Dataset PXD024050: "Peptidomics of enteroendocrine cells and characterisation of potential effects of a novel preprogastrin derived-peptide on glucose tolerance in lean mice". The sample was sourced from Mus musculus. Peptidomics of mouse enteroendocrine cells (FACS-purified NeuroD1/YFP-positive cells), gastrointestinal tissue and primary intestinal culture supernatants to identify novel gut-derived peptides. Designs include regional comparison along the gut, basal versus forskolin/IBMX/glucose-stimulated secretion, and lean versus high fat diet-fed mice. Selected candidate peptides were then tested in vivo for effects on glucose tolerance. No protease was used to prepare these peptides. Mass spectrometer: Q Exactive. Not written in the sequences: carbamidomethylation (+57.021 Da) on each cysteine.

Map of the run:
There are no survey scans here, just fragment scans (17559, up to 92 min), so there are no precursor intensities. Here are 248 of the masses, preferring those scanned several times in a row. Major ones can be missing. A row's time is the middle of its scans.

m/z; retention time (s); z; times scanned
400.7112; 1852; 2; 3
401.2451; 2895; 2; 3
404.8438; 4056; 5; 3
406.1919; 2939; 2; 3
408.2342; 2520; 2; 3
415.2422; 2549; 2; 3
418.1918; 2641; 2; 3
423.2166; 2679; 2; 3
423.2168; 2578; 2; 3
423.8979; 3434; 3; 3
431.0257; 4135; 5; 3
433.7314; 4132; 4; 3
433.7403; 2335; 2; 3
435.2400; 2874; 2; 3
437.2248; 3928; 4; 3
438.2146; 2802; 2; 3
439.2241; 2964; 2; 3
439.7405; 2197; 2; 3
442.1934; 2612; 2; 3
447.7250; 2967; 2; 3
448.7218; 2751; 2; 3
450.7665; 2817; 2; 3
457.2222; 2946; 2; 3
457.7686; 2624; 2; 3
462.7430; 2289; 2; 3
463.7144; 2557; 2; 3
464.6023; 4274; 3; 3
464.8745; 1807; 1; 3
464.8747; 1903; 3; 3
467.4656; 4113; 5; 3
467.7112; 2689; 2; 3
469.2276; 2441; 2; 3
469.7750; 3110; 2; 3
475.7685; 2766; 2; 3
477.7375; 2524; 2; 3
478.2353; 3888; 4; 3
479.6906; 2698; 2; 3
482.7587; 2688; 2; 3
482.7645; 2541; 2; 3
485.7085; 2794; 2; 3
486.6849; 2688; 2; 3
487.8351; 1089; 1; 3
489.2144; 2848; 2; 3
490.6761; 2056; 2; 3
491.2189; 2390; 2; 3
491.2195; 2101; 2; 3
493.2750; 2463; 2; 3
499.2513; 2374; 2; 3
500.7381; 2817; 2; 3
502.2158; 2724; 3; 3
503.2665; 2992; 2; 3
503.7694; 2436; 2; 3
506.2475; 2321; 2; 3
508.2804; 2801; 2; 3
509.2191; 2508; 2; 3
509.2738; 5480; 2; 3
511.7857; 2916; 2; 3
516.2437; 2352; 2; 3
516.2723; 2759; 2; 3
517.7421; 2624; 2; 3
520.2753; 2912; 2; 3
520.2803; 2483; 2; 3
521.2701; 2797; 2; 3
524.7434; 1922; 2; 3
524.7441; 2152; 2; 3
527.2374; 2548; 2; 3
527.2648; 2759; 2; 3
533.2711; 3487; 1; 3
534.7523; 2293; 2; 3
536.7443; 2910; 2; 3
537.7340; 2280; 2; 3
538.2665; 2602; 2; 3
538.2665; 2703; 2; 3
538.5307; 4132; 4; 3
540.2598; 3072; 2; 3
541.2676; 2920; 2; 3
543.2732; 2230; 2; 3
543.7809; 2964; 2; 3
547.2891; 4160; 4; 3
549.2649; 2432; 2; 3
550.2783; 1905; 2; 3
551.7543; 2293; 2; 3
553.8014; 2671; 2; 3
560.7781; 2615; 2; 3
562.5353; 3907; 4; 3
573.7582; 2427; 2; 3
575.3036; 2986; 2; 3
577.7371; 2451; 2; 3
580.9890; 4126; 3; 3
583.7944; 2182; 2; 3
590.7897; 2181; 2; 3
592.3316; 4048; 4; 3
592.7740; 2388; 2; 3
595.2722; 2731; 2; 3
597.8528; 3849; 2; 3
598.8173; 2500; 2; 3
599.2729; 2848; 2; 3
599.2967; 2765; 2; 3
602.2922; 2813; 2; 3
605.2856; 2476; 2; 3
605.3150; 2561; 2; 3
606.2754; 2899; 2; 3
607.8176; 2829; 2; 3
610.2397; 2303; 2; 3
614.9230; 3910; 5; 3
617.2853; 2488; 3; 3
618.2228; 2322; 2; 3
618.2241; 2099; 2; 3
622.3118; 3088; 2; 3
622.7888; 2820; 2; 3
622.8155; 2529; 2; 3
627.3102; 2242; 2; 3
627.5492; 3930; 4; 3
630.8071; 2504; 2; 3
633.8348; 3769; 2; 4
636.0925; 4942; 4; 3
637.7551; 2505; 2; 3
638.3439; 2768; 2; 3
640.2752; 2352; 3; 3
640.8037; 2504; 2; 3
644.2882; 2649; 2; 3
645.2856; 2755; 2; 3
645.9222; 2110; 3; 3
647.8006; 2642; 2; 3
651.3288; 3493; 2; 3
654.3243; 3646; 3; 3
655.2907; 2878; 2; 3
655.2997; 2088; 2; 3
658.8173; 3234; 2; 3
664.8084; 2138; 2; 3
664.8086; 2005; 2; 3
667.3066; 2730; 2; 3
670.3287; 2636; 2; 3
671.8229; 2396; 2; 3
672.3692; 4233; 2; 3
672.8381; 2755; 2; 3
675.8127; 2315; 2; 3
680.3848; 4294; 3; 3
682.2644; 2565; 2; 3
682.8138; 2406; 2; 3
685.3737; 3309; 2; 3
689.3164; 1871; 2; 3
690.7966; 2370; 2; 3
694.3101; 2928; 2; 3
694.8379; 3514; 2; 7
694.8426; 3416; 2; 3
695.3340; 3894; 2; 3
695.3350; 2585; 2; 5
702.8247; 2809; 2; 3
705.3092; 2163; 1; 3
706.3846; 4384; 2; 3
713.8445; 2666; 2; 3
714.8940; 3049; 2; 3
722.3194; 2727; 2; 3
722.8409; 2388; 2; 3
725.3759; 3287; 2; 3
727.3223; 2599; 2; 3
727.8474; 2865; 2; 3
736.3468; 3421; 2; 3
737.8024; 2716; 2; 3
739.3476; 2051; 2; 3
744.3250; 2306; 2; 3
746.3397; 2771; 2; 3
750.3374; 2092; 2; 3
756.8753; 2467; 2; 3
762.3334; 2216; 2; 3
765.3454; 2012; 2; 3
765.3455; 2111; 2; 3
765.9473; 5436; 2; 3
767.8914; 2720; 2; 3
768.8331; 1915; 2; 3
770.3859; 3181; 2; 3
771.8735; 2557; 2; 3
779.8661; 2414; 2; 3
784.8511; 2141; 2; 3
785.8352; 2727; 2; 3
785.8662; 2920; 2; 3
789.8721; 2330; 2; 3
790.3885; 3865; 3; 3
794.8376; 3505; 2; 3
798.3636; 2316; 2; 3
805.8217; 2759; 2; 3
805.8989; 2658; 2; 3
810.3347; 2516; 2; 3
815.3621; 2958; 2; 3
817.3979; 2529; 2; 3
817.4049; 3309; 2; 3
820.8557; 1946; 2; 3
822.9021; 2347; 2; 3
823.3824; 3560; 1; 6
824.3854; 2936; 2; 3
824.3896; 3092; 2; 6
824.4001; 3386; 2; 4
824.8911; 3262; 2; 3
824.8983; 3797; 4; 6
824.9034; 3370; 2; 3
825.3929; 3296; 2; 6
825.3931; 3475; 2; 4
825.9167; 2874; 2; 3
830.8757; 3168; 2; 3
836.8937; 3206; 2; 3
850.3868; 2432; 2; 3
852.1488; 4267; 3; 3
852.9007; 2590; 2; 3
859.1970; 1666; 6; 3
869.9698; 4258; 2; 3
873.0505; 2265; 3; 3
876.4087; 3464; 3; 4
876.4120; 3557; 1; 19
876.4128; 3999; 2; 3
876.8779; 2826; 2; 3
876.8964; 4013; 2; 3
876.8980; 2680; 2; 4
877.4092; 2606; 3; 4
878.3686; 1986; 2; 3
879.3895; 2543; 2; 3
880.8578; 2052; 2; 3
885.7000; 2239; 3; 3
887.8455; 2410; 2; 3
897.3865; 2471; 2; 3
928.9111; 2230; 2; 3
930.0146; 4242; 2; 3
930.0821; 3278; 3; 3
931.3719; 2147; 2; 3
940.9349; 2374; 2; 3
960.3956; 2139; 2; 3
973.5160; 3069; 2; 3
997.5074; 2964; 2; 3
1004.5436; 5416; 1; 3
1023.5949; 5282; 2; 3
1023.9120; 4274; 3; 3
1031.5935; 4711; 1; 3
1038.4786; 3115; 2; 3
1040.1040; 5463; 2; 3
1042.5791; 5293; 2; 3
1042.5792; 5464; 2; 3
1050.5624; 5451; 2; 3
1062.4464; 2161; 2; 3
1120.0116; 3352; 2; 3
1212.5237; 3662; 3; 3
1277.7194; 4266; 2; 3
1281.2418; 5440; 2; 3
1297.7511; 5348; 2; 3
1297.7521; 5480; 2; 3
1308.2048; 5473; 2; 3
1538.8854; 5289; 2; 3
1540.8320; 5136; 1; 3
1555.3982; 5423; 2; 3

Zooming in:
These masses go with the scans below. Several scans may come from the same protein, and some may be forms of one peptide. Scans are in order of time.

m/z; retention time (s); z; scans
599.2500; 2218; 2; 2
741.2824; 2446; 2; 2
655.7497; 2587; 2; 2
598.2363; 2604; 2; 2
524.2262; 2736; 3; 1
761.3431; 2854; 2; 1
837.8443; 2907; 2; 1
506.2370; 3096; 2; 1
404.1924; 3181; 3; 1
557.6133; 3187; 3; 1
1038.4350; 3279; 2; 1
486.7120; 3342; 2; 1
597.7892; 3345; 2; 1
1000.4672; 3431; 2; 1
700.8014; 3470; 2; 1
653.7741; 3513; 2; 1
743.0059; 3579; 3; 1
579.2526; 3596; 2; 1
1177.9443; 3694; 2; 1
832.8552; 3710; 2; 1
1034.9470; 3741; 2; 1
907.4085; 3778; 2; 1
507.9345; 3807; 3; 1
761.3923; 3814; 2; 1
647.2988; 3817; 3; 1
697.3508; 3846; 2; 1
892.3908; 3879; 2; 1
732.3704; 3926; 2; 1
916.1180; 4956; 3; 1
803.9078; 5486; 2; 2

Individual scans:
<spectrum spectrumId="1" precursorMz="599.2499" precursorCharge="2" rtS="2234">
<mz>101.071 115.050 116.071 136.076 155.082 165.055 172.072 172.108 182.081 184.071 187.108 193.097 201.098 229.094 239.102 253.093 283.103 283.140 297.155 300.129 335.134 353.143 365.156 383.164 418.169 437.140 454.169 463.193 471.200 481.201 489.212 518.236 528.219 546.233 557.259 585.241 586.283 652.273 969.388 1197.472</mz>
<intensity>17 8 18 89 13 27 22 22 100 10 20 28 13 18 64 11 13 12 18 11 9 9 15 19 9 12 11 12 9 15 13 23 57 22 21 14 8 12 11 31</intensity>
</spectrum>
Ions assigned: 182.081 (y1+ +Y) | 239.102 (y2+ +G) | 353.143 (y4+ +GG) | 481.201 (y5+ +Q) | 652.273 (y7+ +GN) | 969.388 (y10+ +PGY) | 115.050 (b2+ +GG) | 172.072 (b3+ +G) | 229.094 (b4+ +G) | 383.164 (b6+ +PG) | 546.233 (b7+ +Y) | 335.134 (y4-H2O+) | 365.156 (b6-H2O+) | 528.219 (b7-H2O+) | 585.241 (b8-H2O+) | 201.098 (a4+) | 518.236 (a7+) | 155.082 (int(GP)) | 300.129 (int(GNQ)) | 463.193 (int(YGNQ)) | 489.212 (int(PGYGN)) | 101.071 (immonium Q) | 136.076 (immonium Y)
Peptide matches:
1. GGGGPGYGNQGGGY - confident
From: Heterogeneous nuclear ribonucleoproteins A2/B1 (Hnrnpa2b1, O88569) (or a close relative)

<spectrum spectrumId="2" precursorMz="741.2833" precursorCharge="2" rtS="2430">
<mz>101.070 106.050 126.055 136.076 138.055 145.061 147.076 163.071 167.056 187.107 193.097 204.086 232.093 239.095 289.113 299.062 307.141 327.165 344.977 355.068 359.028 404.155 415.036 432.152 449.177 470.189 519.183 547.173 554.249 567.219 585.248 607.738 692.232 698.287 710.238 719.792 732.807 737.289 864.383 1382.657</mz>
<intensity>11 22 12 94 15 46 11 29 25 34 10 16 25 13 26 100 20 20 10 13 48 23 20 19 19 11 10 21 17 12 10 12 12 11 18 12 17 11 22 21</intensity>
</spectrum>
Ions assigned: 106.050 (y1+ +S) | 163.071 (y2+ +G) | 470.189 (y5+ +YGS) | 698.287 (y8+ +GGN) | 145.061 (y2-H2O+) | 232.093 (y3-H2O+) | 289.113 (y4-H2O+) | 737.289 (y9-H2O+) | 432.152 (b5-H2O+) | 547.173 (b6-NH3+) | 710.238 (b7-NH3+) | 136.076 (immonium Y)
Peptide matches:
1. GGGYDNYGGGNYGSGS - probable
From: Heterogeneous nuclear ribonucleoproteins A2/B1 (Hnrnpa2b1, O88569)

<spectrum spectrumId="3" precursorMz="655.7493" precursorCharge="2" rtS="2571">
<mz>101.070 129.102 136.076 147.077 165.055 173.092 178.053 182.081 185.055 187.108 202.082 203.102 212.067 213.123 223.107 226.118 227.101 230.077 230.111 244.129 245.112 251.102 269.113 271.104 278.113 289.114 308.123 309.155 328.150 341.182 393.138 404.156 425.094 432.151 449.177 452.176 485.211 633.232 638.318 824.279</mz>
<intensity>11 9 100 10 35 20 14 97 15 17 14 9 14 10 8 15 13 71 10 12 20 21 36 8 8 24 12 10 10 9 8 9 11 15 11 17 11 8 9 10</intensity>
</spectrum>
Ions assigned: 182.081 (y1+ +Y) | 269.113 (y2+ +S) | 230.077 (b2+ +DN) | 393.138 (b3+ +Y) | 251.102 (y2-H2O+) | 308.123 (y3-H2O+) | 452.176 (y5-H2O+) | 212.067 (b2-H2O+) | 432.151 (b4-H2O+) | 824.279 (b8-NH3+) | 202.082 (a2+) | 278.113 (int(NY)) | 289.114 (int(GSGS)) | 136.076 (immonium Y)
Peptide matches:
1. DNYGGGNYGSGSY - probable
From: Heterogeneous nuclear ribonucleoproteins A2/B1 (Hnrnpa2b1, O88569)

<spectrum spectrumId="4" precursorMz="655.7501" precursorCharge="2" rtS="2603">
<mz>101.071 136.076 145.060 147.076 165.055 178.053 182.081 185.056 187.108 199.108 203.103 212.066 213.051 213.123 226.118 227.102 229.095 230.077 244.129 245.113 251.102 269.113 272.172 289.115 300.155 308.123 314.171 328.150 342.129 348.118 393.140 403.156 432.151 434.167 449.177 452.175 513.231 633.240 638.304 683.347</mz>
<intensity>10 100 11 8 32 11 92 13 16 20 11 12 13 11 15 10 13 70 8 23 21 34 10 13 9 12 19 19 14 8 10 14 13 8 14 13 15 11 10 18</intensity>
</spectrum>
The same precursor as scan 3. Recurring here: scan 3's b2+, b3+, y1+ and y2+.
Ions assigned: 182.081 (y1+ +Y) | 269.113 (y2+ +S) | 230.077 (b2+ +DN) | 393.140 (b3+ +Y) | 251.102 (y2-H2O+) | 308.123 (y3-H2O+) | 452.175 (y5-H2O+) | 212.066 (b2-H2O+) | 213.051 (b2-NH3+) | 432.151 (b4-H2O+) | 145.060 (int(GS)) | 289.115 (int(GSGS)) | 136.076 (immonium Y)
Peptide matches:
1. DNYGGGNYGSGSY - probable
From: Heterogeneous nuclear ribonucleoproteins A2/B1 (Hnrnpa2b1, O88569)

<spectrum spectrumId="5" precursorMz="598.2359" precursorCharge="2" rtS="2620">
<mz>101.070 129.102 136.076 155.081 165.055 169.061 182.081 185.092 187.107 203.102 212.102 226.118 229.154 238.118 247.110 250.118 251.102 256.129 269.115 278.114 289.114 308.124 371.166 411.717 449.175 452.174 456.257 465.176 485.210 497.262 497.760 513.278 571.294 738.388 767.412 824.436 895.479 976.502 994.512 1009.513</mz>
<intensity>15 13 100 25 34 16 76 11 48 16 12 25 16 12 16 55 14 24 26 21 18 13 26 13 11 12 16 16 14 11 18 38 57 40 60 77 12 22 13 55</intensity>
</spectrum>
Compared with scan 3, the neutral mass is about 115.03 Da lighter. The peaks in common include that scan's y1+ and y2+. Shifted by that mass: scan 3's b3+ to 278.114 (b2+ here).
Ions assigned: 182.081 (y1+ +Y) | 269.115 (y2+ +S) | 278.114 (b2+ +NY) | 449.175 (b5+ +GGG) | 251.102 (y2-H2O+) | 308.124 (y3-H2O+) | 452.174 (y5-H2O+) | 250.118 (a2+) | 289.114 (int(GSGS)) | 136.076 (immonium Y)
Peptide matches:
1. NYGGGNYGSGSY - probable
From: Heterogeneous nuclear ribonucleoproteins A2/B1 (Hnrnpa2b1, O88569)

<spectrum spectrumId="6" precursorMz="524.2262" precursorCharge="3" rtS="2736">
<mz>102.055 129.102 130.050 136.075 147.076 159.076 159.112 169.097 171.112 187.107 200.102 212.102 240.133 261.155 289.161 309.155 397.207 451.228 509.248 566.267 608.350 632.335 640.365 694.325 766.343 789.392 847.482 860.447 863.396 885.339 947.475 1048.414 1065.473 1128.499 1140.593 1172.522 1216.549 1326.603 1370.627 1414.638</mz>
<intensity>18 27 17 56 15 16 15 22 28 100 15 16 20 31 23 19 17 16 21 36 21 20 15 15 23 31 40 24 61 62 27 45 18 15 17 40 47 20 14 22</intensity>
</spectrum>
Ions assigned: 289.161 (y3+ +GGR) | 509.248 (y5+ +GY) | 566.267 (y6+ +G) | 1065.473 (y13+) | 136.075 (immonium Y)
Peptide matches:
1. GGGNYGPGGSGGSGGYGGR - possible
From: Heterogeneous nuclear ribonucleoproteins A2/B1 (Hnrnpa2b1, O88569), if the peptide is right

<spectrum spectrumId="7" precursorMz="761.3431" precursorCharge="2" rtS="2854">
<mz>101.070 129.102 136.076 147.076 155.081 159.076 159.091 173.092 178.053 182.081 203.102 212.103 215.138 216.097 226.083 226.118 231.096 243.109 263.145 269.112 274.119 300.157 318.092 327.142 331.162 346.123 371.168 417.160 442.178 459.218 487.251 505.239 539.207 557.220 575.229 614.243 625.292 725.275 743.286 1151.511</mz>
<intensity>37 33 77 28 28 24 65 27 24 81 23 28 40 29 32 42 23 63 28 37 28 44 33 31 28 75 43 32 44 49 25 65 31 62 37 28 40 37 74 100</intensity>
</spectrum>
Ions assigned: 1151.511 (y11+) | 243.109 (b2+ +NQ) | 371.168 (b3+ +Q) | 226.083 (b2-NH3+) | 101.070 (immonium Q) | 136.076 (immonium Y)
Peptide matches:
1. NQQPSNYGPMKSGN - possible
From: Heterogeneous nuclear ribonucleoproteins A2/B1 (Hnrnpa2b1, O88569), if the peptide is right

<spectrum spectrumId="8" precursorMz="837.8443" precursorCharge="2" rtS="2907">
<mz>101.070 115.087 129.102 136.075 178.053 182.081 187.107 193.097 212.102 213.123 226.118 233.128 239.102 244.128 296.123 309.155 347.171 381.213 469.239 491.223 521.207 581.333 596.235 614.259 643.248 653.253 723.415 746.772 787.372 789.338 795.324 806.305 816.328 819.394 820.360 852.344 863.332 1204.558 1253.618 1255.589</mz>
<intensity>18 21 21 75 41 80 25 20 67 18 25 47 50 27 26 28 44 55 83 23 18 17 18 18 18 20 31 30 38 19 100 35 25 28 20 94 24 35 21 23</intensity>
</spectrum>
Ions assigned: 182.081 (y1+ +Y) | 239.102 (y2+ +G) | 296.123 (y3+ +G) | 795.324 (y10+) | 852.344 (y11+ +G) | 212.102 (b3+ +GGP) | 643.248 (b8-NH3+) | 806.305 (b9-NH3+) | 863.332 (b10-NH3+) | 136.075 (immonium Y)
Peptide matches:
1. GGPYGGGNYGPGGSGGSGGY - probable
From: Heterogeneous nuclear ribonucleoproteins A2/B1 (Hnrnpa2b1, O88569)

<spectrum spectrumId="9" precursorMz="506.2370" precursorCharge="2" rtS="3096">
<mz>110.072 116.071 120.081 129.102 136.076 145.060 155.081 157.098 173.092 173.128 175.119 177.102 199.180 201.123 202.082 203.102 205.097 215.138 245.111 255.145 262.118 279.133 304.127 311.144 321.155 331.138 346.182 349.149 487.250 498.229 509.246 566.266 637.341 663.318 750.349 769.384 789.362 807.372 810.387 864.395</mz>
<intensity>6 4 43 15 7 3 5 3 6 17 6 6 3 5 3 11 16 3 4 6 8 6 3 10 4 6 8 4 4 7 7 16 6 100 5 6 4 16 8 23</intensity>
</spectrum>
Ions assigned: 175.119 (y1+ +R) | 346.182 (y4+ +GGG) | 509.246 (y5+ +Y) | 566.266 (y6+ +G) | 663.318 (y7+ +P) | 750.349 (y8+ +S) | 807.372 (y9+ +G) | 864.395 (y10+ +G) | 205.097 (b2+ +FG) | 262.118 (b3+ +G) | 349.149 (b4+ +S) | 789.362 (y9-H2O+) | 331.138 (b4-H2O+) | 177.102 (a2+) | 321.155 (a4+) | 145.060 (int(GS)) | 155.081 (int(PG)) | 202.082 (int(GGS)) | 120.081 (immonium F) | 136.076 (immonium Y)
Peptide matches:
1. FGGSPGYGGGR - confident
From: Heterogeneous nuclear ribonucleoproteins A2/B1 (Hnrnpa2b1, O88569)

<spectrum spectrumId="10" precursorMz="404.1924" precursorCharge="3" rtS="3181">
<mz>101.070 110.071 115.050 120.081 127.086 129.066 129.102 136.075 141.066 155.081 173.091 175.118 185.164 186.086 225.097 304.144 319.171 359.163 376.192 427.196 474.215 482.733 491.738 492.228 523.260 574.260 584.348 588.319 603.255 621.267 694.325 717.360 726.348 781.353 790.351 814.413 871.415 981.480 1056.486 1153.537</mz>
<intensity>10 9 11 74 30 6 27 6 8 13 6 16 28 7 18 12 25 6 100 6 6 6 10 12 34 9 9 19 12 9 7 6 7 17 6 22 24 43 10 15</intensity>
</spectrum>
Ions assigned: 175.118 (y1+ +R) | 319.171 (y3+ +GS) | 376.192 (y4+ +G) | 523.260 (y5+ +F) | 694.325 (y7+ +GN) | 781.353 (y8+ +S) | 1056.486 (y10+ +M[Oxidation]K) | 1153.537 (y11+ +P) | 155.081 (b2+ +GP) | 574.260 (b6+) | 359.163 (y4-NH3+) | 127.086 (a2+) | 115.050 (int(GG)) | 120.081 (immonium F)
Peptide matches:
1. GPM[Oxidation]KSGNFGGSR - confident
From: Heterogeneous nuclear ribonucleoproteins A2/B1 (Hnrnpa2b1, O88569)

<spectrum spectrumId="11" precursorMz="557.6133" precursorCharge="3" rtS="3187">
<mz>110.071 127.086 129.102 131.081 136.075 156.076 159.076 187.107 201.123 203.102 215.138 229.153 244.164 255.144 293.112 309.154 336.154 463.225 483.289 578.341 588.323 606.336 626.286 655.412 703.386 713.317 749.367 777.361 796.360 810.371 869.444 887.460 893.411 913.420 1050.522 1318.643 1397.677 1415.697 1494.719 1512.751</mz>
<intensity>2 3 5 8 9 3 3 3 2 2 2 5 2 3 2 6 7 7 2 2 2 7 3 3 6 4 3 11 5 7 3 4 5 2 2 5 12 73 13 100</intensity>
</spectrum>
Ions assigned: 463.225 (y5+) | 626.286 (y6+ +Y) | 713.317 (y7+ +S) | 810.371 (y8+ +P) | 1318.643 (y13+) | 1415.697 (y14+ +P) | 1512.751 (y15+ +P) | 159.076 (b2+ +SA) | 1397.677 (y14-H2O+) | 131.081 (a2+) | 606.336 (int(PPTRGP)) | 136.075 (immonium Y)
Peptide matches:
1. SAPPTRGPPPSYGGSSR - probable
From: RNA-binding motif protein, X chromosome (Rbmx, Q9WV02) (or a close relative)

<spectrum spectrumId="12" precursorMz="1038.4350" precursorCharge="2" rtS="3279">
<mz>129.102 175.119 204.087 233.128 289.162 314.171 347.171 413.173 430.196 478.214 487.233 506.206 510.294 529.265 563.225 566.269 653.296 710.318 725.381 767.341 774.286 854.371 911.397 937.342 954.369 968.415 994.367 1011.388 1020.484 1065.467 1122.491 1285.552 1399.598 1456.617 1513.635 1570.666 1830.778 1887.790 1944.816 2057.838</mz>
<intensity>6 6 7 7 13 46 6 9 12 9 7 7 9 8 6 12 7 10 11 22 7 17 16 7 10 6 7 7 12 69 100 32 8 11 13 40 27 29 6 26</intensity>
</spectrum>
Ions assigned: 175.119 (y1+ +R) | 289.162 (y3+ +GG) | 566.269 (y6+ +GGY) | 653.296 (y7+ +S) | 710.318 (y8+ +G) | 767.341 (y9+ +G) | 854.371 (y10+ +S) | 911.397 (y11+ +G) | 968.415 (y12+ +G) | 1065.467 (y13+ +P) | 1122.491 (y14+ +G) | 1285.552 (y15+ +Y) | 1399.598 (y16+ +N) | 1456.617 (y17+ +G) | 1513.635 (y18+ +G) | 1570.666 (y19+ +G) | 1830.778 (y21+ +PY) | 1887.790 (y22+ +G) | 1944.816 (y23+ +G) | 506.206 (b5+) | 563.225 (b6+ +G) | 954.369 (b10+) | 1011.388 (b11+ +G) | 774.286 (b9-NH3+) | 937.342 (b10-NH3+) | 994.367 (b11-NH3+) | 478.214 (a5+)
Peptide matches:
1. MGGPYGGGNYGPGGSGGSGGYGGR - confident
From: Heterogeneous nuclear ribonucleoproteins A2/B1 (Hnrnpa2b1, O88569)

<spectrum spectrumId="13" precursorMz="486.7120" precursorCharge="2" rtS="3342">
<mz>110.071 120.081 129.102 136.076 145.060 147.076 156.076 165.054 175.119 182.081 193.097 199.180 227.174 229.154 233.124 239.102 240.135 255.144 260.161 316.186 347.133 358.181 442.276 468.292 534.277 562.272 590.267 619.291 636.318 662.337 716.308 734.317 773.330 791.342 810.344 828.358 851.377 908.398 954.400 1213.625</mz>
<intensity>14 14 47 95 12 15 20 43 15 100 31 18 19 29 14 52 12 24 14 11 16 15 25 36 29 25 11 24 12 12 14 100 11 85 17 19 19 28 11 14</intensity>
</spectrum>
Ions assigned: 182.081 (y1+ +Y) | 239.102 (y2+ +G) | 828.358 (y8+) | 145.060 (b2+ +GS) | 358.181 (b4+ +GR) | 562.272 (b6+ +GF) | 619.291 (b7+ +G) | 734.317 (b8+ +D) | 791.342 (b9+ +G) | 810.344 (y8-H2O+) | 716.308 (b8-H2O+) | 773.330 (b9-H2O+) | 534.277 (a6+) | 120.081 (immonium F) | 136.076 (immonium Y)
Peptide matches:
1. GSGRGFGDGY - confident
From: Heterogeneous nuclear ribonucleoproteins A2/B1 (Hnrnpa2b1, O88569)

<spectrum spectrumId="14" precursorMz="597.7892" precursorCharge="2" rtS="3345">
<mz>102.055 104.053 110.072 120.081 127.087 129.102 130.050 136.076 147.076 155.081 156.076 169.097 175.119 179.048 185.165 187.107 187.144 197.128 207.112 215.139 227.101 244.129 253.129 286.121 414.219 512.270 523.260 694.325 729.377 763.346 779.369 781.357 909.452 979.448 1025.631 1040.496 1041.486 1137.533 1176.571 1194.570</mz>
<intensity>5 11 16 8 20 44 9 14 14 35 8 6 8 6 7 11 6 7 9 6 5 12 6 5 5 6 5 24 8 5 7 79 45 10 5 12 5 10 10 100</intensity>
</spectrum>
Against scan 10, the neutral mass is about 15.99 Da lighter. The peaks in common include scan 10's b2+, y1+, y5+, y7+ and y8+. Shifted by that mass: that scan's y10+ to 1040.496, y11+ to 1137.533.
Ions assigned: 175.119 (y1+ +R) | 523.260 (y5+) | 694.325 (y7+ +GN) | 781.357 (y8+ +S) | 909.452 (y9+ +K) | 1040.496 (y10+ +M) | 1137.533 (y11+ +P) | 155.081 (b2+ +GP) | 286.121 (b3+ +M) | 414.219 (b4+ +K) | 763.346 (y8-H2O+) | 127.087 (a2+) | 1194.570 (precursor+) | 104.053 (immonium M) | 120.081 (immonium F)
Peptide matches:
1. GPMKSGNFGGSR - confident
From: Heterogeneous nuclear ribonucleoproteins A2/B1 (Hnrnpa2b1, O88569)

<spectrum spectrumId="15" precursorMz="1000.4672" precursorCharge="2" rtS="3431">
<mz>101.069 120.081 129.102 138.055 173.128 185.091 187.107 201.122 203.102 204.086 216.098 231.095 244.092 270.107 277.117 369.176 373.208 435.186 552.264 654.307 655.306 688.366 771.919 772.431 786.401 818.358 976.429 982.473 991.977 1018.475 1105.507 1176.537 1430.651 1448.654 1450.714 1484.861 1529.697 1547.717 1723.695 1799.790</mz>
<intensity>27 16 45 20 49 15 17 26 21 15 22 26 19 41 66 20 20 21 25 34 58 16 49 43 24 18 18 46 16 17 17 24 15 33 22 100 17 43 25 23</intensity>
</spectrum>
Ions assigned: 552.264 (y5+) | 1799.790 (y18+) | 201.122 (b2+ +TV) | 688.366 (b7+) | 1018.475 (b10+ +SNE) | 1105.507 (b11+ +S) | 1176.537 (b12+ +A) | 1448.654 (b15+ +GSQ) | 1547.717 (b16+ +V) | 277.117 (y2-H2O+) | 435.186 (y4-H2O+) | 1430.651 (b15-H2O+) | 173.128 (a2+) | 216.098 (int(SAG)) | 101.069 (immonium Q) | 120.081 (immonium F)
Peptide matches:
1. TVGSKSQSNESAGSQVGTEF - probable
From: E3 SUMO-protein ligase RanBP2 (Ranbp2, Q9ERU9)

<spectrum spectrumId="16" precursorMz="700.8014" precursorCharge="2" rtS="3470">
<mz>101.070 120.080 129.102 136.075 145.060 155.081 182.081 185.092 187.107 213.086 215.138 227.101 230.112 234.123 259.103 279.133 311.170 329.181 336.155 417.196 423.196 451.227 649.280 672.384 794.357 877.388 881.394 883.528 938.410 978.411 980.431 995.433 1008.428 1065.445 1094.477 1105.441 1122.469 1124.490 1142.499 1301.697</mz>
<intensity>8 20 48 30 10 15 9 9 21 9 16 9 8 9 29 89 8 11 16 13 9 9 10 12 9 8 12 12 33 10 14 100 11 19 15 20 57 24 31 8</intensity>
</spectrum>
Ions assigned: 182.081 (y1+ +Y) | 279.133 (y2+ +P) | 336.155 (y3+ +G) | 794.357 (y7+) | 881.394 (y8+ +S) | 938.410 (y9+ +G) | 995.433 (y10+ +G) | 1142.499 (y11+ +F) | 145.060 (b2+ +SG) | 259.103 (b3+ +N) | 877.388 (b9+) | 1008.428 (b10+ +M) | 1065.445 (b11+ +G) | 1122.469 (b12+ +G) | 978.411 (y10-NH3+) | 1124.490 (y11-H2O+) | 1105.441 (b12-NH3+) | 980.431 (a10+) | 1094.477 (a12+) | 155.081 (int(GP)) | 120.080 (immonium F) | 136.075 (immonium Y)
Peptide matches:
1. SGNFGGSRNMGGPY - confident
From: Heterogeneous nuclear ribonucleoproteins A2/B1 (Hnrnpa2b1, O88569)

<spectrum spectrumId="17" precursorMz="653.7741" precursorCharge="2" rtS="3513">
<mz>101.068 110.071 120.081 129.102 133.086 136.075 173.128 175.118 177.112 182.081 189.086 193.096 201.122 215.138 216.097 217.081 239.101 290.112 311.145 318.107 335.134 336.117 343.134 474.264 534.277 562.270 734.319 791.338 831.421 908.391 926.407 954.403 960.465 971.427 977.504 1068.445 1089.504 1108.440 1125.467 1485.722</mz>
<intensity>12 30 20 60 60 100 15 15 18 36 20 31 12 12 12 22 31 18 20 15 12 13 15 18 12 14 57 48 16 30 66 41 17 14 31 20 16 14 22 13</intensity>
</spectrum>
Against scan 13, this peptide measures about 334.12 Da heavier. Recurring here: scan 13's b6+, b8+, b9+, y1+ and y2+.
Ions assigned: 182.081 (y1+ +Y) | 239.101 (y2+ +G) | 562.270 (b6+) | 734.319 (b8+ +GD) | 791.338 (b9+ +G) | 954.403 (b10+ +Y) | 1068.445 (b11+ +N) | 1125.467 (b12+ +G) | 335.134 (y3-H2O+) | 336.117 (y3-NH3+) | 1108.440 (b12-NH3+) | 534.277 (a6+) | 926.407 (a10+) | 120.081 (immonium F) | 136.075 (immonium Y)
Peptide matches:
1. GSGRGFGDGYNGY - confident
From: Heterogeneous nuclear ribonucleoproteins A2/B1 (Hnrnpa2b1, O88569)

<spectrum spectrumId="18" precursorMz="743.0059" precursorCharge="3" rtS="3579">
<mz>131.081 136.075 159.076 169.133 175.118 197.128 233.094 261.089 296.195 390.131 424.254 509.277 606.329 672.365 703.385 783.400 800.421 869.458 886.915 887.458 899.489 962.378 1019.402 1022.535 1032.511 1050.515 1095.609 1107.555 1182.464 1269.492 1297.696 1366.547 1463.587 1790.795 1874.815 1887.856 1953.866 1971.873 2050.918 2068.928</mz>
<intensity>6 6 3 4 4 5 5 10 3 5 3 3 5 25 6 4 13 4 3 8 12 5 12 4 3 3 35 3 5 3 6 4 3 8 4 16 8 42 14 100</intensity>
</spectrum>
Compared with scan 11, the neutral mass is about 556.18 Da heavier. The peaks in common include scan 11's b2+. Moved by the same mass: scan 11's y5+ to 1019.402 (y9+ here), y6+ to 1182.464 (y10+ here), y7+ to 1269.492 (y11+ here), y8+ to 1366.547 (y12+ here), y13+ to 1874.815 (y17+ here).
Ions assigned: 962.378 (y8+) | 1019.402 (y9+ +G) | 1182.464 (y10+ +Y) | 1269.492 (y11+ +S) | 1366.547 (y12+ +P) | 1463.587 (y13+ +P) | 1874.815 (y17+) | 1971.873 (y18+ +P) | 2068.928 (y19+ +P) | 159.076 (b2+ +SA) | 1953.866 (y18-H2O+) | 2050.918 (y19-H2O+) | 131.081 (a2+) | 509.277 (int(PPTRG)) | 606.329 (int(PPTRGP)) | 136.075 (immonium Y)
Peptide matches:
1. SAPPTRGPPPSYGGSSRYDDY - probable
From: RNA-binding motif protein, X chromosome (Rbmx, Q9WV02) (or a close relative)

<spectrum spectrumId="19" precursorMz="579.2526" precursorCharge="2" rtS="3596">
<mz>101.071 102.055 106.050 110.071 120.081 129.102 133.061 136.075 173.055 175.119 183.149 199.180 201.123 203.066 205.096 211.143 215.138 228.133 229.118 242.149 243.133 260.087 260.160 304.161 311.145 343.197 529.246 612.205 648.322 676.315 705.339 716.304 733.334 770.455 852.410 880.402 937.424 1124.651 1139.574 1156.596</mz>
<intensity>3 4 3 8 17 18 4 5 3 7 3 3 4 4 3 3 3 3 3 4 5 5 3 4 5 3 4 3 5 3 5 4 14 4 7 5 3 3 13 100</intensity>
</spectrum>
Ions assigned: 106.050 (y1+ +S) | 529.246 (b6+) | 676.315 (b7+ +F) | 733.334 (b8+ +G) | 880.402 (b9+ +F) | 937.424 (b10+ +G) | 203.066 (y2-H2O+) | 260.087 (y3-H2O+) | 716.304 (b8-NH3+) | 648.322 (a7+) | 705.339 (a8+) | 852.410 (a9+) | 120.081 (immonium F)
Peptide matches:
1. SGRGGNFGFGDS - confident
From: Heterogeneous nuclear ribonucleoproteins A2/B1 (Hnrnpa2b1, O88569)

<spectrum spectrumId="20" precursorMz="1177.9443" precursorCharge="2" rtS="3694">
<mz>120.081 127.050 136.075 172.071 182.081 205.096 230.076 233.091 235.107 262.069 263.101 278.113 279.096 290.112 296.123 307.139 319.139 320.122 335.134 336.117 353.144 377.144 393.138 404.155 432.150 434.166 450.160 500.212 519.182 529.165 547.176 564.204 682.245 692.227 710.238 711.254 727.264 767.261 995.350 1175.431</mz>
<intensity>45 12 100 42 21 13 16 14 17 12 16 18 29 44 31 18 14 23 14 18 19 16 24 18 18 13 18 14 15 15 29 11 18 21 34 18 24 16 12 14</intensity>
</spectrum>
Ions assigned: 182.081 (y1+ +Y) | 296.123 (y2+ +N) | 353.144 (y3+ +G) | 500.212 (y4+ +F) | 172.071 (b3+ +GGG) | 335.134 (b4+ +Y) | 450.160 (b5+ +D) | 564.204 (b6+ +N) | 727.264 (b7+ +Y) | 1175.431 (b12+) | 278.113 (y2-H2O+) | 279.096 (y2-NH3+) | 336.117 (y3-NH3+) | 432.150 (b5-H2O+) | 547.176 (b6-NH3+) | 710.238 (b7-NH3+) | 767.261 (b8-NH3+) | 995.350 (b11-NH3+) | 307.139 (a4+) | 205.096 (int(FG)) | 230.076 (int(DN)) | 235.107 (int(DF-CO)) | 263.101 (int(DF)) | 319.139 (int(FGN)) | 320.122 (int(DFG)) | 377.144 (int(NDF)) | 393.138 (int(YDN)) | 434.166 (int(NDFG)) | 120.081 (immonium F) | 136.075 (immonium Y)
Peptide matches:
1. GGGYDNYGGGNYGSGSYNDFGNY - probable
From: Heterogeneous nuclear ribonucleoproteins A2/B1 (Hnrnpa2b1, O88569)

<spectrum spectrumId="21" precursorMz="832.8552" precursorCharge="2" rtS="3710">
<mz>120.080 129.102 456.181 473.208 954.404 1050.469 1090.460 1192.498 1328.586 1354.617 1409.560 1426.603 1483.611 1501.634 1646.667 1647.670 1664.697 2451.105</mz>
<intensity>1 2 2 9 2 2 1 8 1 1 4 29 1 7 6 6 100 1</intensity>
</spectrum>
Ions assigned: 1192.498 (y12+) | 473.208 (b5+) | 1050.469 (b11+) | 1426.603 (b15+) | 954.404 (y10-H2O+) | 456.181 (b5-NH3+) | 1090.460 (b12-NH3+) | 1664.697 (precursor+) | 120.080 (immonium F)
Peptide matches:
1. RGGSDGYGSGRGFGDGY - probable
From: Heterogeneous nuclear ribonucleoproteins A2/B1 (Hnrnpa2b1, O88569)

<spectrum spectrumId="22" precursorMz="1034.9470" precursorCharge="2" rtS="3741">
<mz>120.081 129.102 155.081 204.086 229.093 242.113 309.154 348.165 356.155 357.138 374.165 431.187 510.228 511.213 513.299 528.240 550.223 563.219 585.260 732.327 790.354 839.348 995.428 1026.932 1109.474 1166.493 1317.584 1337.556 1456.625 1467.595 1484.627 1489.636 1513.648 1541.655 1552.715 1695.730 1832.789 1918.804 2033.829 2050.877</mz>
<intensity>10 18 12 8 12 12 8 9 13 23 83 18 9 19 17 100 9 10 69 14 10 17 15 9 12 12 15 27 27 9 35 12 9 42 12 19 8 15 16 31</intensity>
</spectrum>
Ions assigned: 374.165 (y4+) | 431.187 (y5+ +G) | 528.240 (y6+ +P) | 585.260 (y7+ +G) | 732.327 (y8+ +F) | 1317.584 (y15+) | 1489.636 (y17+ +GD) | 229.093 (b3+ +GGN) | 995.428 (b10+) | 1109.474 (b12+ +GG) | 1166.493 (b13+ +G) | 1337.556 (b15+ +GN) | 1484.627 (b16+ +F) | 1541.655 (b17+ +G) | 1695.730 (b19+ +PG) | 356.155 (y4-H2O+) | 357.138 (y4-NH3+) | 510.228 (y6-H2O+) | 511.213 (y6-NH3+) | 563.219 (b6-NH3+) | 1467.595 (b16-NH3+) | 1918.804 (b22-H2O+) | 1456.625 (a16+) | 1513.648 (a17+) | 155.081 (int(GP)) | 242.113 (int(PGS)) | 309.154 (int(GPGP)) | 120.081 (immonium F)
Peptide matches:
1. GGNFGFGDSRGGGGNFGPGPGSN - confident
From: Heterogeneous nuclear ribonucleoproteins A2/B1 (Hnrnpa2b1, O88569)

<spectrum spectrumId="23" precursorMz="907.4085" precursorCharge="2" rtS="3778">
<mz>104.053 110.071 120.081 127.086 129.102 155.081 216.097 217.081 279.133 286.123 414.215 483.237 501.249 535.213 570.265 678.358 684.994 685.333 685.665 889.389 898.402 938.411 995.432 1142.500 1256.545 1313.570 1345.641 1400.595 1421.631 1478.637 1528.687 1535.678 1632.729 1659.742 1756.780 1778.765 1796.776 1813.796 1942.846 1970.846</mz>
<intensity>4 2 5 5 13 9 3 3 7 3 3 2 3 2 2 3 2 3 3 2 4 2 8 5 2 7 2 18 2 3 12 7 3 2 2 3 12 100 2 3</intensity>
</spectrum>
Compared with scan 16, the neutral mass is about 413.21 Da heavier. Shared peaks include that scan's y2+, y9+, y10+ and y11+. Moved by the same mass: that scan's b10+ to 1421.631 (b14+ here), b12+ to 1535.678 (b16+ here).
Ions assigned: 279.133 (y2+ +PY) | 938.411 (y9+) | 995.432 (y10+ +G) | 1142.500 (y11+ +F) | 1256.545 (y12+ +N) | 1313.570 (y13+ +G) | 1400.595 (y14+ +S) | 1528.687 (y15+ +K) | 1659.742 (y16+ +M) | 1756.780 (y17+ +P) | 155.081 (b2+ +GP) | 286.123 (b3+ +M) | 414.215 (b4+ +K) | 501.249 (b5+ +S) | 1421.631 (b14+) | 1535.678 (b16+ +GG) | 1632.729 (b17+ +P) | 483.237 (b5-H2O+) | 127.086 (a2+) | 898.402 (precursor-H2O++) | 1813.796 (precursor+) | 104.053 (immonium M) | 120.081 (immonium F)
Peptide matches:
1. GPMKSGNFGGSRNMGGPY - confident
From: Heterogeneous nuclear ribonucleoproteins A2/B1 (Hnrnpa2b1, O88569)

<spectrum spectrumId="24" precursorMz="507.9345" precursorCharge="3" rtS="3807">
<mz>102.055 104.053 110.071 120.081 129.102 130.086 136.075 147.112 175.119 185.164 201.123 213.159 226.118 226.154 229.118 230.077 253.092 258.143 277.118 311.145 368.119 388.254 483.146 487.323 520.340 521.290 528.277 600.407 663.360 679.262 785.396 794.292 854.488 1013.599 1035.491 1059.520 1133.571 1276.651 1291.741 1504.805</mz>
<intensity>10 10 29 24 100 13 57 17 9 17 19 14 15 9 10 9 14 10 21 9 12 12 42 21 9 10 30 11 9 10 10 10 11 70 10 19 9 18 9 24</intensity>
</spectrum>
Ions assigned: 147.112 (y1+ +K) | 388.254 (y3+ +LQ) | 487.323 (y4+ +V) | 600.407 (y5+ +I) | 1291.741 (y11+) | 368.119 (b3+ +DDH) | 483.146 (b4+ +D) | 679.262 (b6+ +PV) | 794.292 (b7+ +D) | 129.102 (y1-H2O+) | 130.086 (y1-NH3+) | 258.143 (y2-NH3+) | 110.071 (immonium H)
Peptide matches:
1. DDHDPVDKIVLQK - confident
From: Heterogeneous nuclear ribonucleoproteins A2/B1 (Hnrnpa2b1, O88569)

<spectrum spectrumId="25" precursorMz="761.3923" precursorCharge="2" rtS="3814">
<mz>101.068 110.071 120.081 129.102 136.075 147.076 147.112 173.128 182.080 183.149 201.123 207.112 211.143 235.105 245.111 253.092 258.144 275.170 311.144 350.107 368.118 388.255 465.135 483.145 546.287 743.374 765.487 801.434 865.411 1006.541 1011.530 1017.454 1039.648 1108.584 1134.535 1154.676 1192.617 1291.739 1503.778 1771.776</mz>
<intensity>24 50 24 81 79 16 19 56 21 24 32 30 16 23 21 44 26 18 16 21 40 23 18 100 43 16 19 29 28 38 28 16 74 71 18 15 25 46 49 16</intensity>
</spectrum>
The same neutral mass as scan 24, in a different charge state and at about the same time. Shared peaks include that scan's b3+, b4+, y1+, y3+ and y11+.
Ions assigned: 147.112 (y1+ +K) | 275.170 (y2+ +Q) | 388.255 (y3+ +L) | 1039.648 (y9+) | 1154.676 (y10+ +D) | 1291.739 (y11+ +H) | 368.118 (b3+ +DDH) | 483.145 (b4+ +D) | 1134.535 (b10+) | 129.102 (y1-H2O+) | 258.144 (y2-NH3+) | 350.107 (b3-H2O+) | 465.135 (b4-H2O+) | 1017.454 (b9-H2O+) | 110.071 (immonium H)
Peptide matches:
1. DDHDPVDKIVLQK - probable
From: Heterogeneous nuclear ribonucleoproteins A2/B1 (Hnrnpa2b1, O88569)

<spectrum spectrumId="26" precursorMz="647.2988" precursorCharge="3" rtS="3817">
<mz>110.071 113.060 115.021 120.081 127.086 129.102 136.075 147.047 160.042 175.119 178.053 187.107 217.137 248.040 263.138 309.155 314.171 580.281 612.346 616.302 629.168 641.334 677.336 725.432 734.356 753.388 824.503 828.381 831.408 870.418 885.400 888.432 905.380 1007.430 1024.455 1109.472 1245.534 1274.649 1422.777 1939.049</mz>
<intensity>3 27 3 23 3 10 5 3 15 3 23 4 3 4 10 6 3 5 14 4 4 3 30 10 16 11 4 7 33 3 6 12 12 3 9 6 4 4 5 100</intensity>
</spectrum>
Ions assigned: 175.119 (y1+ +R) | 580.281 (y5+) | 677.336 (y6+ +P) | 734.356 (y7+ +G) | 831.408 (y8+ +P) | 888.432 (y9+ +G) | 905.380 (b10+) | 1109.472 (b12+ +FG) | 870.418 (y9-H2O+) | 1245.534 (b14-H2O+) | 309.155 (int(GPGP)) | 120.081 (immonium F)
Peptide matches:
1. FGDSRGGGGNFGPGPGSNFR - probable
From: Heterogeneous nuclear ribonucleoproteins A2/B1 (Hnrnpa2b1, O88569)
Probably mixed in: RVLQDLVNDGPDDRPAGT, charge 3, m/z 646.66; its peaks: 612.346 (b5+) | 616.302 (y6+) | 725.432 (b6+) | 828.381 (y8+) | 885.400 (y9+)

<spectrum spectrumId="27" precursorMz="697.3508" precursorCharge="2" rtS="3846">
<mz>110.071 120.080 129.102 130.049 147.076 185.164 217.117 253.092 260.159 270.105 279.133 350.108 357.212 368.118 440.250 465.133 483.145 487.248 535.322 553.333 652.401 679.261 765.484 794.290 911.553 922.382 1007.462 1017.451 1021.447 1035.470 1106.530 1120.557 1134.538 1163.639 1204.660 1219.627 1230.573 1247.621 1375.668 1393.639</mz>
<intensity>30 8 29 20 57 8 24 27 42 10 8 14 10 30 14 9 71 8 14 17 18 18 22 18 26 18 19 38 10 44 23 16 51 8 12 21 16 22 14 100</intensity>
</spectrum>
Relative to scan 25, the neutral mass is about 128.08 Da lighter. The peaks in common include that scan's b3+, b4+ and b10+. Moved by the same mass: scan 25's y9+ to 911.553 (y8+ here), y11+ to 1163.639 (y10+ here).
Ions assigned: 147.076 (y1+ +Q) | 260.159 (y2+ +L) | 911.553 (y8+) | 1163.639 (y10+ +HD) | 368.118 (b3+ +DDH) | 483.145 (b4+ +D) | 679.261 (b6+ +PV) | 794.290 (b7+ +D) | 922.382 (b8+ +K) | 1035.470 (b9+ +I) | 1134.538 (b10+ +V) | 1247.621 (b11+ +L) | 130.049 (y1-NH3+) | 350.108 (b3-H2O+) | 465.133 (b4-H2O+) | 1017.451 (b9-H2O+) | 1219.627 (a11+) | 253.092 (int(DH)) | 357.212 (int(DKI)) | 440.250 (int(PVDK)) | 553.333 (int(PVDKI)) | 652.401 (int(PVDKIV)) | 110.071 (immonium H)
Peptide matches:
1. DDHDPVDKIVLQ - confident
From: Heterogeneous nuclear ribonucleoproteins A2/B1 (Hnrnpa2b1, O88569)

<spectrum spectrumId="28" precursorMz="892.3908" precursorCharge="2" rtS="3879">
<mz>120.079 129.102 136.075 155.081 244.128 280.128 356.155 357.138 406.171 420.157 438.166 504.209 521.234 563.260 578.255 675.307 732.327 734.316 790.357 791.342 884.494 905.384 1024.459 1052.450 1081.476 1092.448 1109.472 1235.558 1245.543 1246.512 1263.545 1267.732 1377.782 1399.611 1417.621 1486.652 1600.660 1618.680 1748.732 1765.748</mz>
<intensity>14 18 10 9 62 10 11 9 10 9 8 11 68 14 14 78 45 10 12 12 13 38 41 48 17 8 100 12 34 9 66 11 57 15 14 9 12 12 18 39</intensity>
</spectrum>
Relative to scan 26, the neutral mass is about 156.11 Da lighter. The peaks in common include that scan's b10+ and b12+. Shifted by that mass: scan 26's y6+ to 521.234 (y5+ here), y7+ to 578.255 (y6+ here), y8+ to 675.307 (y7+ here), y9+ to 732.327 (y8+ here).
Ions assigned: 280.128 (y2+ +NF) | 521.234 (y5+ +PGS) | 578.255 (y6+ +G) | 675.307 (y7+ +P) | 732.327 (y8+ +G) | 563.260 (b5+) | 734.316 (b8+ +GGG) | 791.342 (b9+ +G) | 905.384 (b10+ +N) | 1052.450 (b11+ +F) | 1109.472 (b12+ +G) | 1263.545 (b14+ +PG) | 1417.621 (b16+ +PG) | 1618.680 (b18+ +SN) | 406.171 (y4-H2O+) | 504.209 (y5-NH3+) | 1092.448 (b12-NH3+) | 1245.543 (b14-H2O+) | 1246.512 (b14-NH3+) | 1399.611 (b16-H2O+) | 1486.652 (b17-H2O+) | 1024.459 (a11+) | 1081.476 (a12+) | 1235.558 (a14+) | 155.081 (int(GP)) | 356.155 (int(PGSN)) | 120.079 (immonium F)
Peptide matches:
1. FGDSRGGGGNFGPGPGSNF - confident
From: Heterogeneous nuclear ribonucleoproteins A2/B1 (Hnrnpa2b1, O88569)

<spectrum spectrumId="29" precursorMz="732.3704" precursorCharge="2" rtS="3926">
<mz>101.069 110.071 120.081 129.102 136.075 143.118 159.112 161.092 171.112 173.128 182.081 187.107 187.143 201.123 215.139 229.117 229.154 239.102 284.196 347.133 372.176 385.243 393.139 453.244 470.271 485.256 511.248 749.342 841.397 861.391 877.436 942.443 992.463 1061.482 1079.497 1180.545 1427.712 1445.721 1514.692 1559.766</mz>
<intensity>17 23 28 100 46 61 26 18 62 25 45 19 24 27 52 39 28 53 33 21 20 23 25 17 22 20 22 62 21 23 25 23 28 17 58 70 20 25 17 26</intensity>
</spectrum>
Ions assigned: 182.081 (y1+ +Y) | 239.102 (y2+ +G) | 749.342 (y7+) | 877.436 (y8+ +K) | 992.463 (y9+ +D) | 1079.497 (y10+ +S) | 1180.545 (y11+ +T) | 171.112 (b2+ +GL) | 284.196 (b3+ +L) | 385.243 (b4+ +T) | 393.139 (y4-H2O+) | 1061.482 (y10-H2O+) | 143.118 (a2+) | 187.143 (int(LT-CO)) | 215.139 (int(LT)) | 511.248 (int(PLQGD)) | 101.069 (immonium Q) | 136.075 (immonium Y)
Peptide matches:
1. GLLTSDKPLQGDGY - confident
From: E3 SUMO-protein ligase RanBP2 (Ranbp2, Q9ERU9)

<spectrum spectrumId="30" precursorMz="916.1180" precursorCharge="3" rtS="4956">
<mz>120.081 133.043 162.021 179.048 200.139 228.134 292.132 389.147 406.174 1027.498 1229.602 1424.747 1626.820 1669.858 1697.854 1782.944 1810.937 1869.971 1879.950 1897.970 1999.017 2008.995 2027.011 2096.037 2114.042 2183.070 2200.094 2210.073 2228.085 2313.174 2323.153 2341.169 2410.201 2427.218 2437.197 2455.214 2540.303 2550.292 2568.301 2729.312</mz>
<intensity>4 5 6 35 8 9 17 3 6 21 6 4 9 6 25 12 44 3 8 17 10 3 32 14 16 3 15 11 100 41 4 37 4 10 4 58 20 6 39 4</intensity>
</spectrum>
Ions assigned: 179.048 (y1+ +C) | 292.132 (y2+ +L) | 406.174 (y3+ +N) | 1027.498 (b9+) | 1424.747 (b12+ +QIR) | 1626.820 (b14+ +MA) | 1697.854 (b15+ +A) | 1810.937 (b16+ +I) | 1897.970 (b17+ +S) | 2027.011 (b18+ +E) | 2114.042 (b19+ +S) | 2228.085 (b20+ +N) | 2341.169 (b21+ +I) | 2455.214 (b22+ +N) | 2568.301 (b23+ +L) | 389.147 (y3-NH3+) | 1879.950 (b17-H2O+) | 2008.995 (b18-H2O+) | 2096.037 (b19-H2O+) | 2210.073 (b20-H2O+) | 2323.153 (b21-H2O+) | 2437.197 (b22-H2O+) | 2550.292 (b23-H2O+) | 1669.858 (a15+) | 1782.944 (a16+) | 1869.971 (a17+) | 1999.017 (a18+) | 2200.094 (a20+) | 2313.174 (a21+) | 2427.218 (a22+) | 2540.303 (a23+) | 200.139 (int(NI-CO)) | 228.134 (int(NI)) | 120.081 (immonium F) | 133.043 (immonium C(cam))
Peptide matches:
1. AAFFTRAFDQIRMAAISESNINLC - confident
From: Transketolase (Tkt, P40142)

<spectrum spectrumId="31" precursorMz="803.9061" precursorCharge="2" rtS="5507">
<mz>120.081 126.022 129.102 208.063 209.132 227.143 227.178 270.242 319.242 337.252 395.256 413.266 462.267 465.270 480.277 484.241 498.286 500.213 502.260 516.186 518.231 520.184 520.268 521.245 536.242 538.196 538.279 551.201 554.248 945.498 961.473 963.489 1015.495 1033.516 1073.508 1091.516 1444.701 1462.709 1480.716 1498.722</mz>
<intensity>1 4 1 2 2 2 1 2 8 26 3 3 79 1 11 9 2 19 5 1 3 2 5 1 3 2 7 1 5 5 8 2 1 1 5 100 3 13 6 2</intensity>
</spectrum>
Ions assigned: -
Peptide matches: no reliable match

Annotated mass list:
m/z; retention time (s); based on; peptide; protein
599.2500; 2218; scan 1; GGGGPGYGNQGGGY; Hnrnpa2b1 (or a close relative)
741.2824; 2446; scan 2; GGGYDNYGGGNYGSGS; Hnrnpa2b1
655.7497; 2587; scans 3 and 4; DNYGGGNYGSGSY; Hnrnpa2b1
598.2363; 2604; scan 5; NYGGGNYGSGSY; Hnrnpa2b1
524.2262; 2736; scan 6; GGGNYGPGGSGGSGGYGGR (uncertain); Hnrnpa2b1, if the peptide is right
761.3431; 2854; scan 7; NQQPSNYGPMKSGN (uncertain); Hnrnpa2b1, if the peptide is right
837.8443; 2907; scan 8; GGPYGGGNYGPGGSGGSGGY; Hnrnpa2b1
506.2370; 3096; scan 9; FGGSPGYGGGR; Hnrnpa2b1
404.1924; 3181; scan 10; GPM[Oxidation]KSGNFGGSR; Hnrnpa2b1
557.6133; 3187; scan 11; SAPPTRGPPPSYGGSSR; Rbmx (or a close relative)
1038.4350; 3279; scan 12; MGGPYGGGNYGPGGSGGSGGYGGR; Hnrnpa2b1
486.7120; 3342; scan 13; GSGRGFGDGY; Hnrnpa2b1
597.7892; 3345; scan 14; GPMKSGNFGGSR; Hnrnpa2b1
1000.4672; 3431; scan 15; TVGSKSQSNESAGSQVGTEF; Ranbp2
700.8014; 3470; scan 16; SGNFGGSRNMGGPY; Hnrnpa2b1
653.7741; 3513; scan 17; GSGRGFGDGYNGY; Hnrnpa2b1
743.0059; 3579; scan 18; SAPPTRGPPPSYGGSSRYDDY; Rbmx (or a close relative)
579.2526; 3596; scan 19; SGRGGNFGFGDS; Hnrnpa2b1
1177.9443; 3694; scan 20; GGGYDNYGGGNYGSGSYNDFGNY; Hnrnpa2b1
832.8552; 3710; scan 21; RGGSDGYGSGRGFGDGY; Hnrnpa2b1
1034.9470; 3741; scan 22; GGNFGFGDSRGGGGNFGPGPGSN; Hnrnpa2b1
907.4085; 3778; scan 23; GPMKSGNFGGSRNMGGPY; Hnrnpa2b1
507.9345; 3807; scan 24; DDHDPVDKIVLQK; Hnrnpa2b1
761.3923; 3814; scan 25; DDHDPVDKIVLQK; Hnrnpa2b1
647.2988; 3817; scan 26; FGDSRGGGGNFGPGPGSNFR; Hnrnpa2b1
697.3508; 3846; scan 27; DDHDPVDKIVLQ; Hnrnpa2b1
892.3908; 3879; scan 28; FGDSRGGGGNFGPGPGSNF; Hnrnpa2b1
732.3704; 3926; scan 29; GLLTSDKPLQGDGY; Ranbp2
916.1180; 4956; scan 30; AAFFTRAFDQIRMAAISESNINLC; Tkt
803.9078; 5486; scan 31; unknown; -

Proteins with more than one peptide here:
- Scans 1, 2, 3, 4, 5, 8, 9, 10, 12, 13, 14, 16, 17, 19, 20, 21, 22, 23, 24, 25, 26, 27 and 28: 20 peptides of Heterogeneous nuclear ribonucleoproteins A2/B1 (Hnrnpa2b1, O88569). These scans cover residues 161-173, 201-247, 256-266, 270-306 and 314-350 of its 353 residues. 1 of the peptides could also come from a close relative. Scans 6 and 7 may belong here too.
- Scans 11 and 18: 2 peptides of RNA-binding motif protein, X chromosome (Rbmx, Q9WV02). These scans cover residues 293-313 of its 391 residues. Each could also come from a close relative.
- Scans 15 and 29: 2 peptides of E3 SUMO-protein ligase RanBP2 (Ranbp2, Q9ERU9). These scans cover residues 1067-1080 and 1657-1676 of its 3053 residues.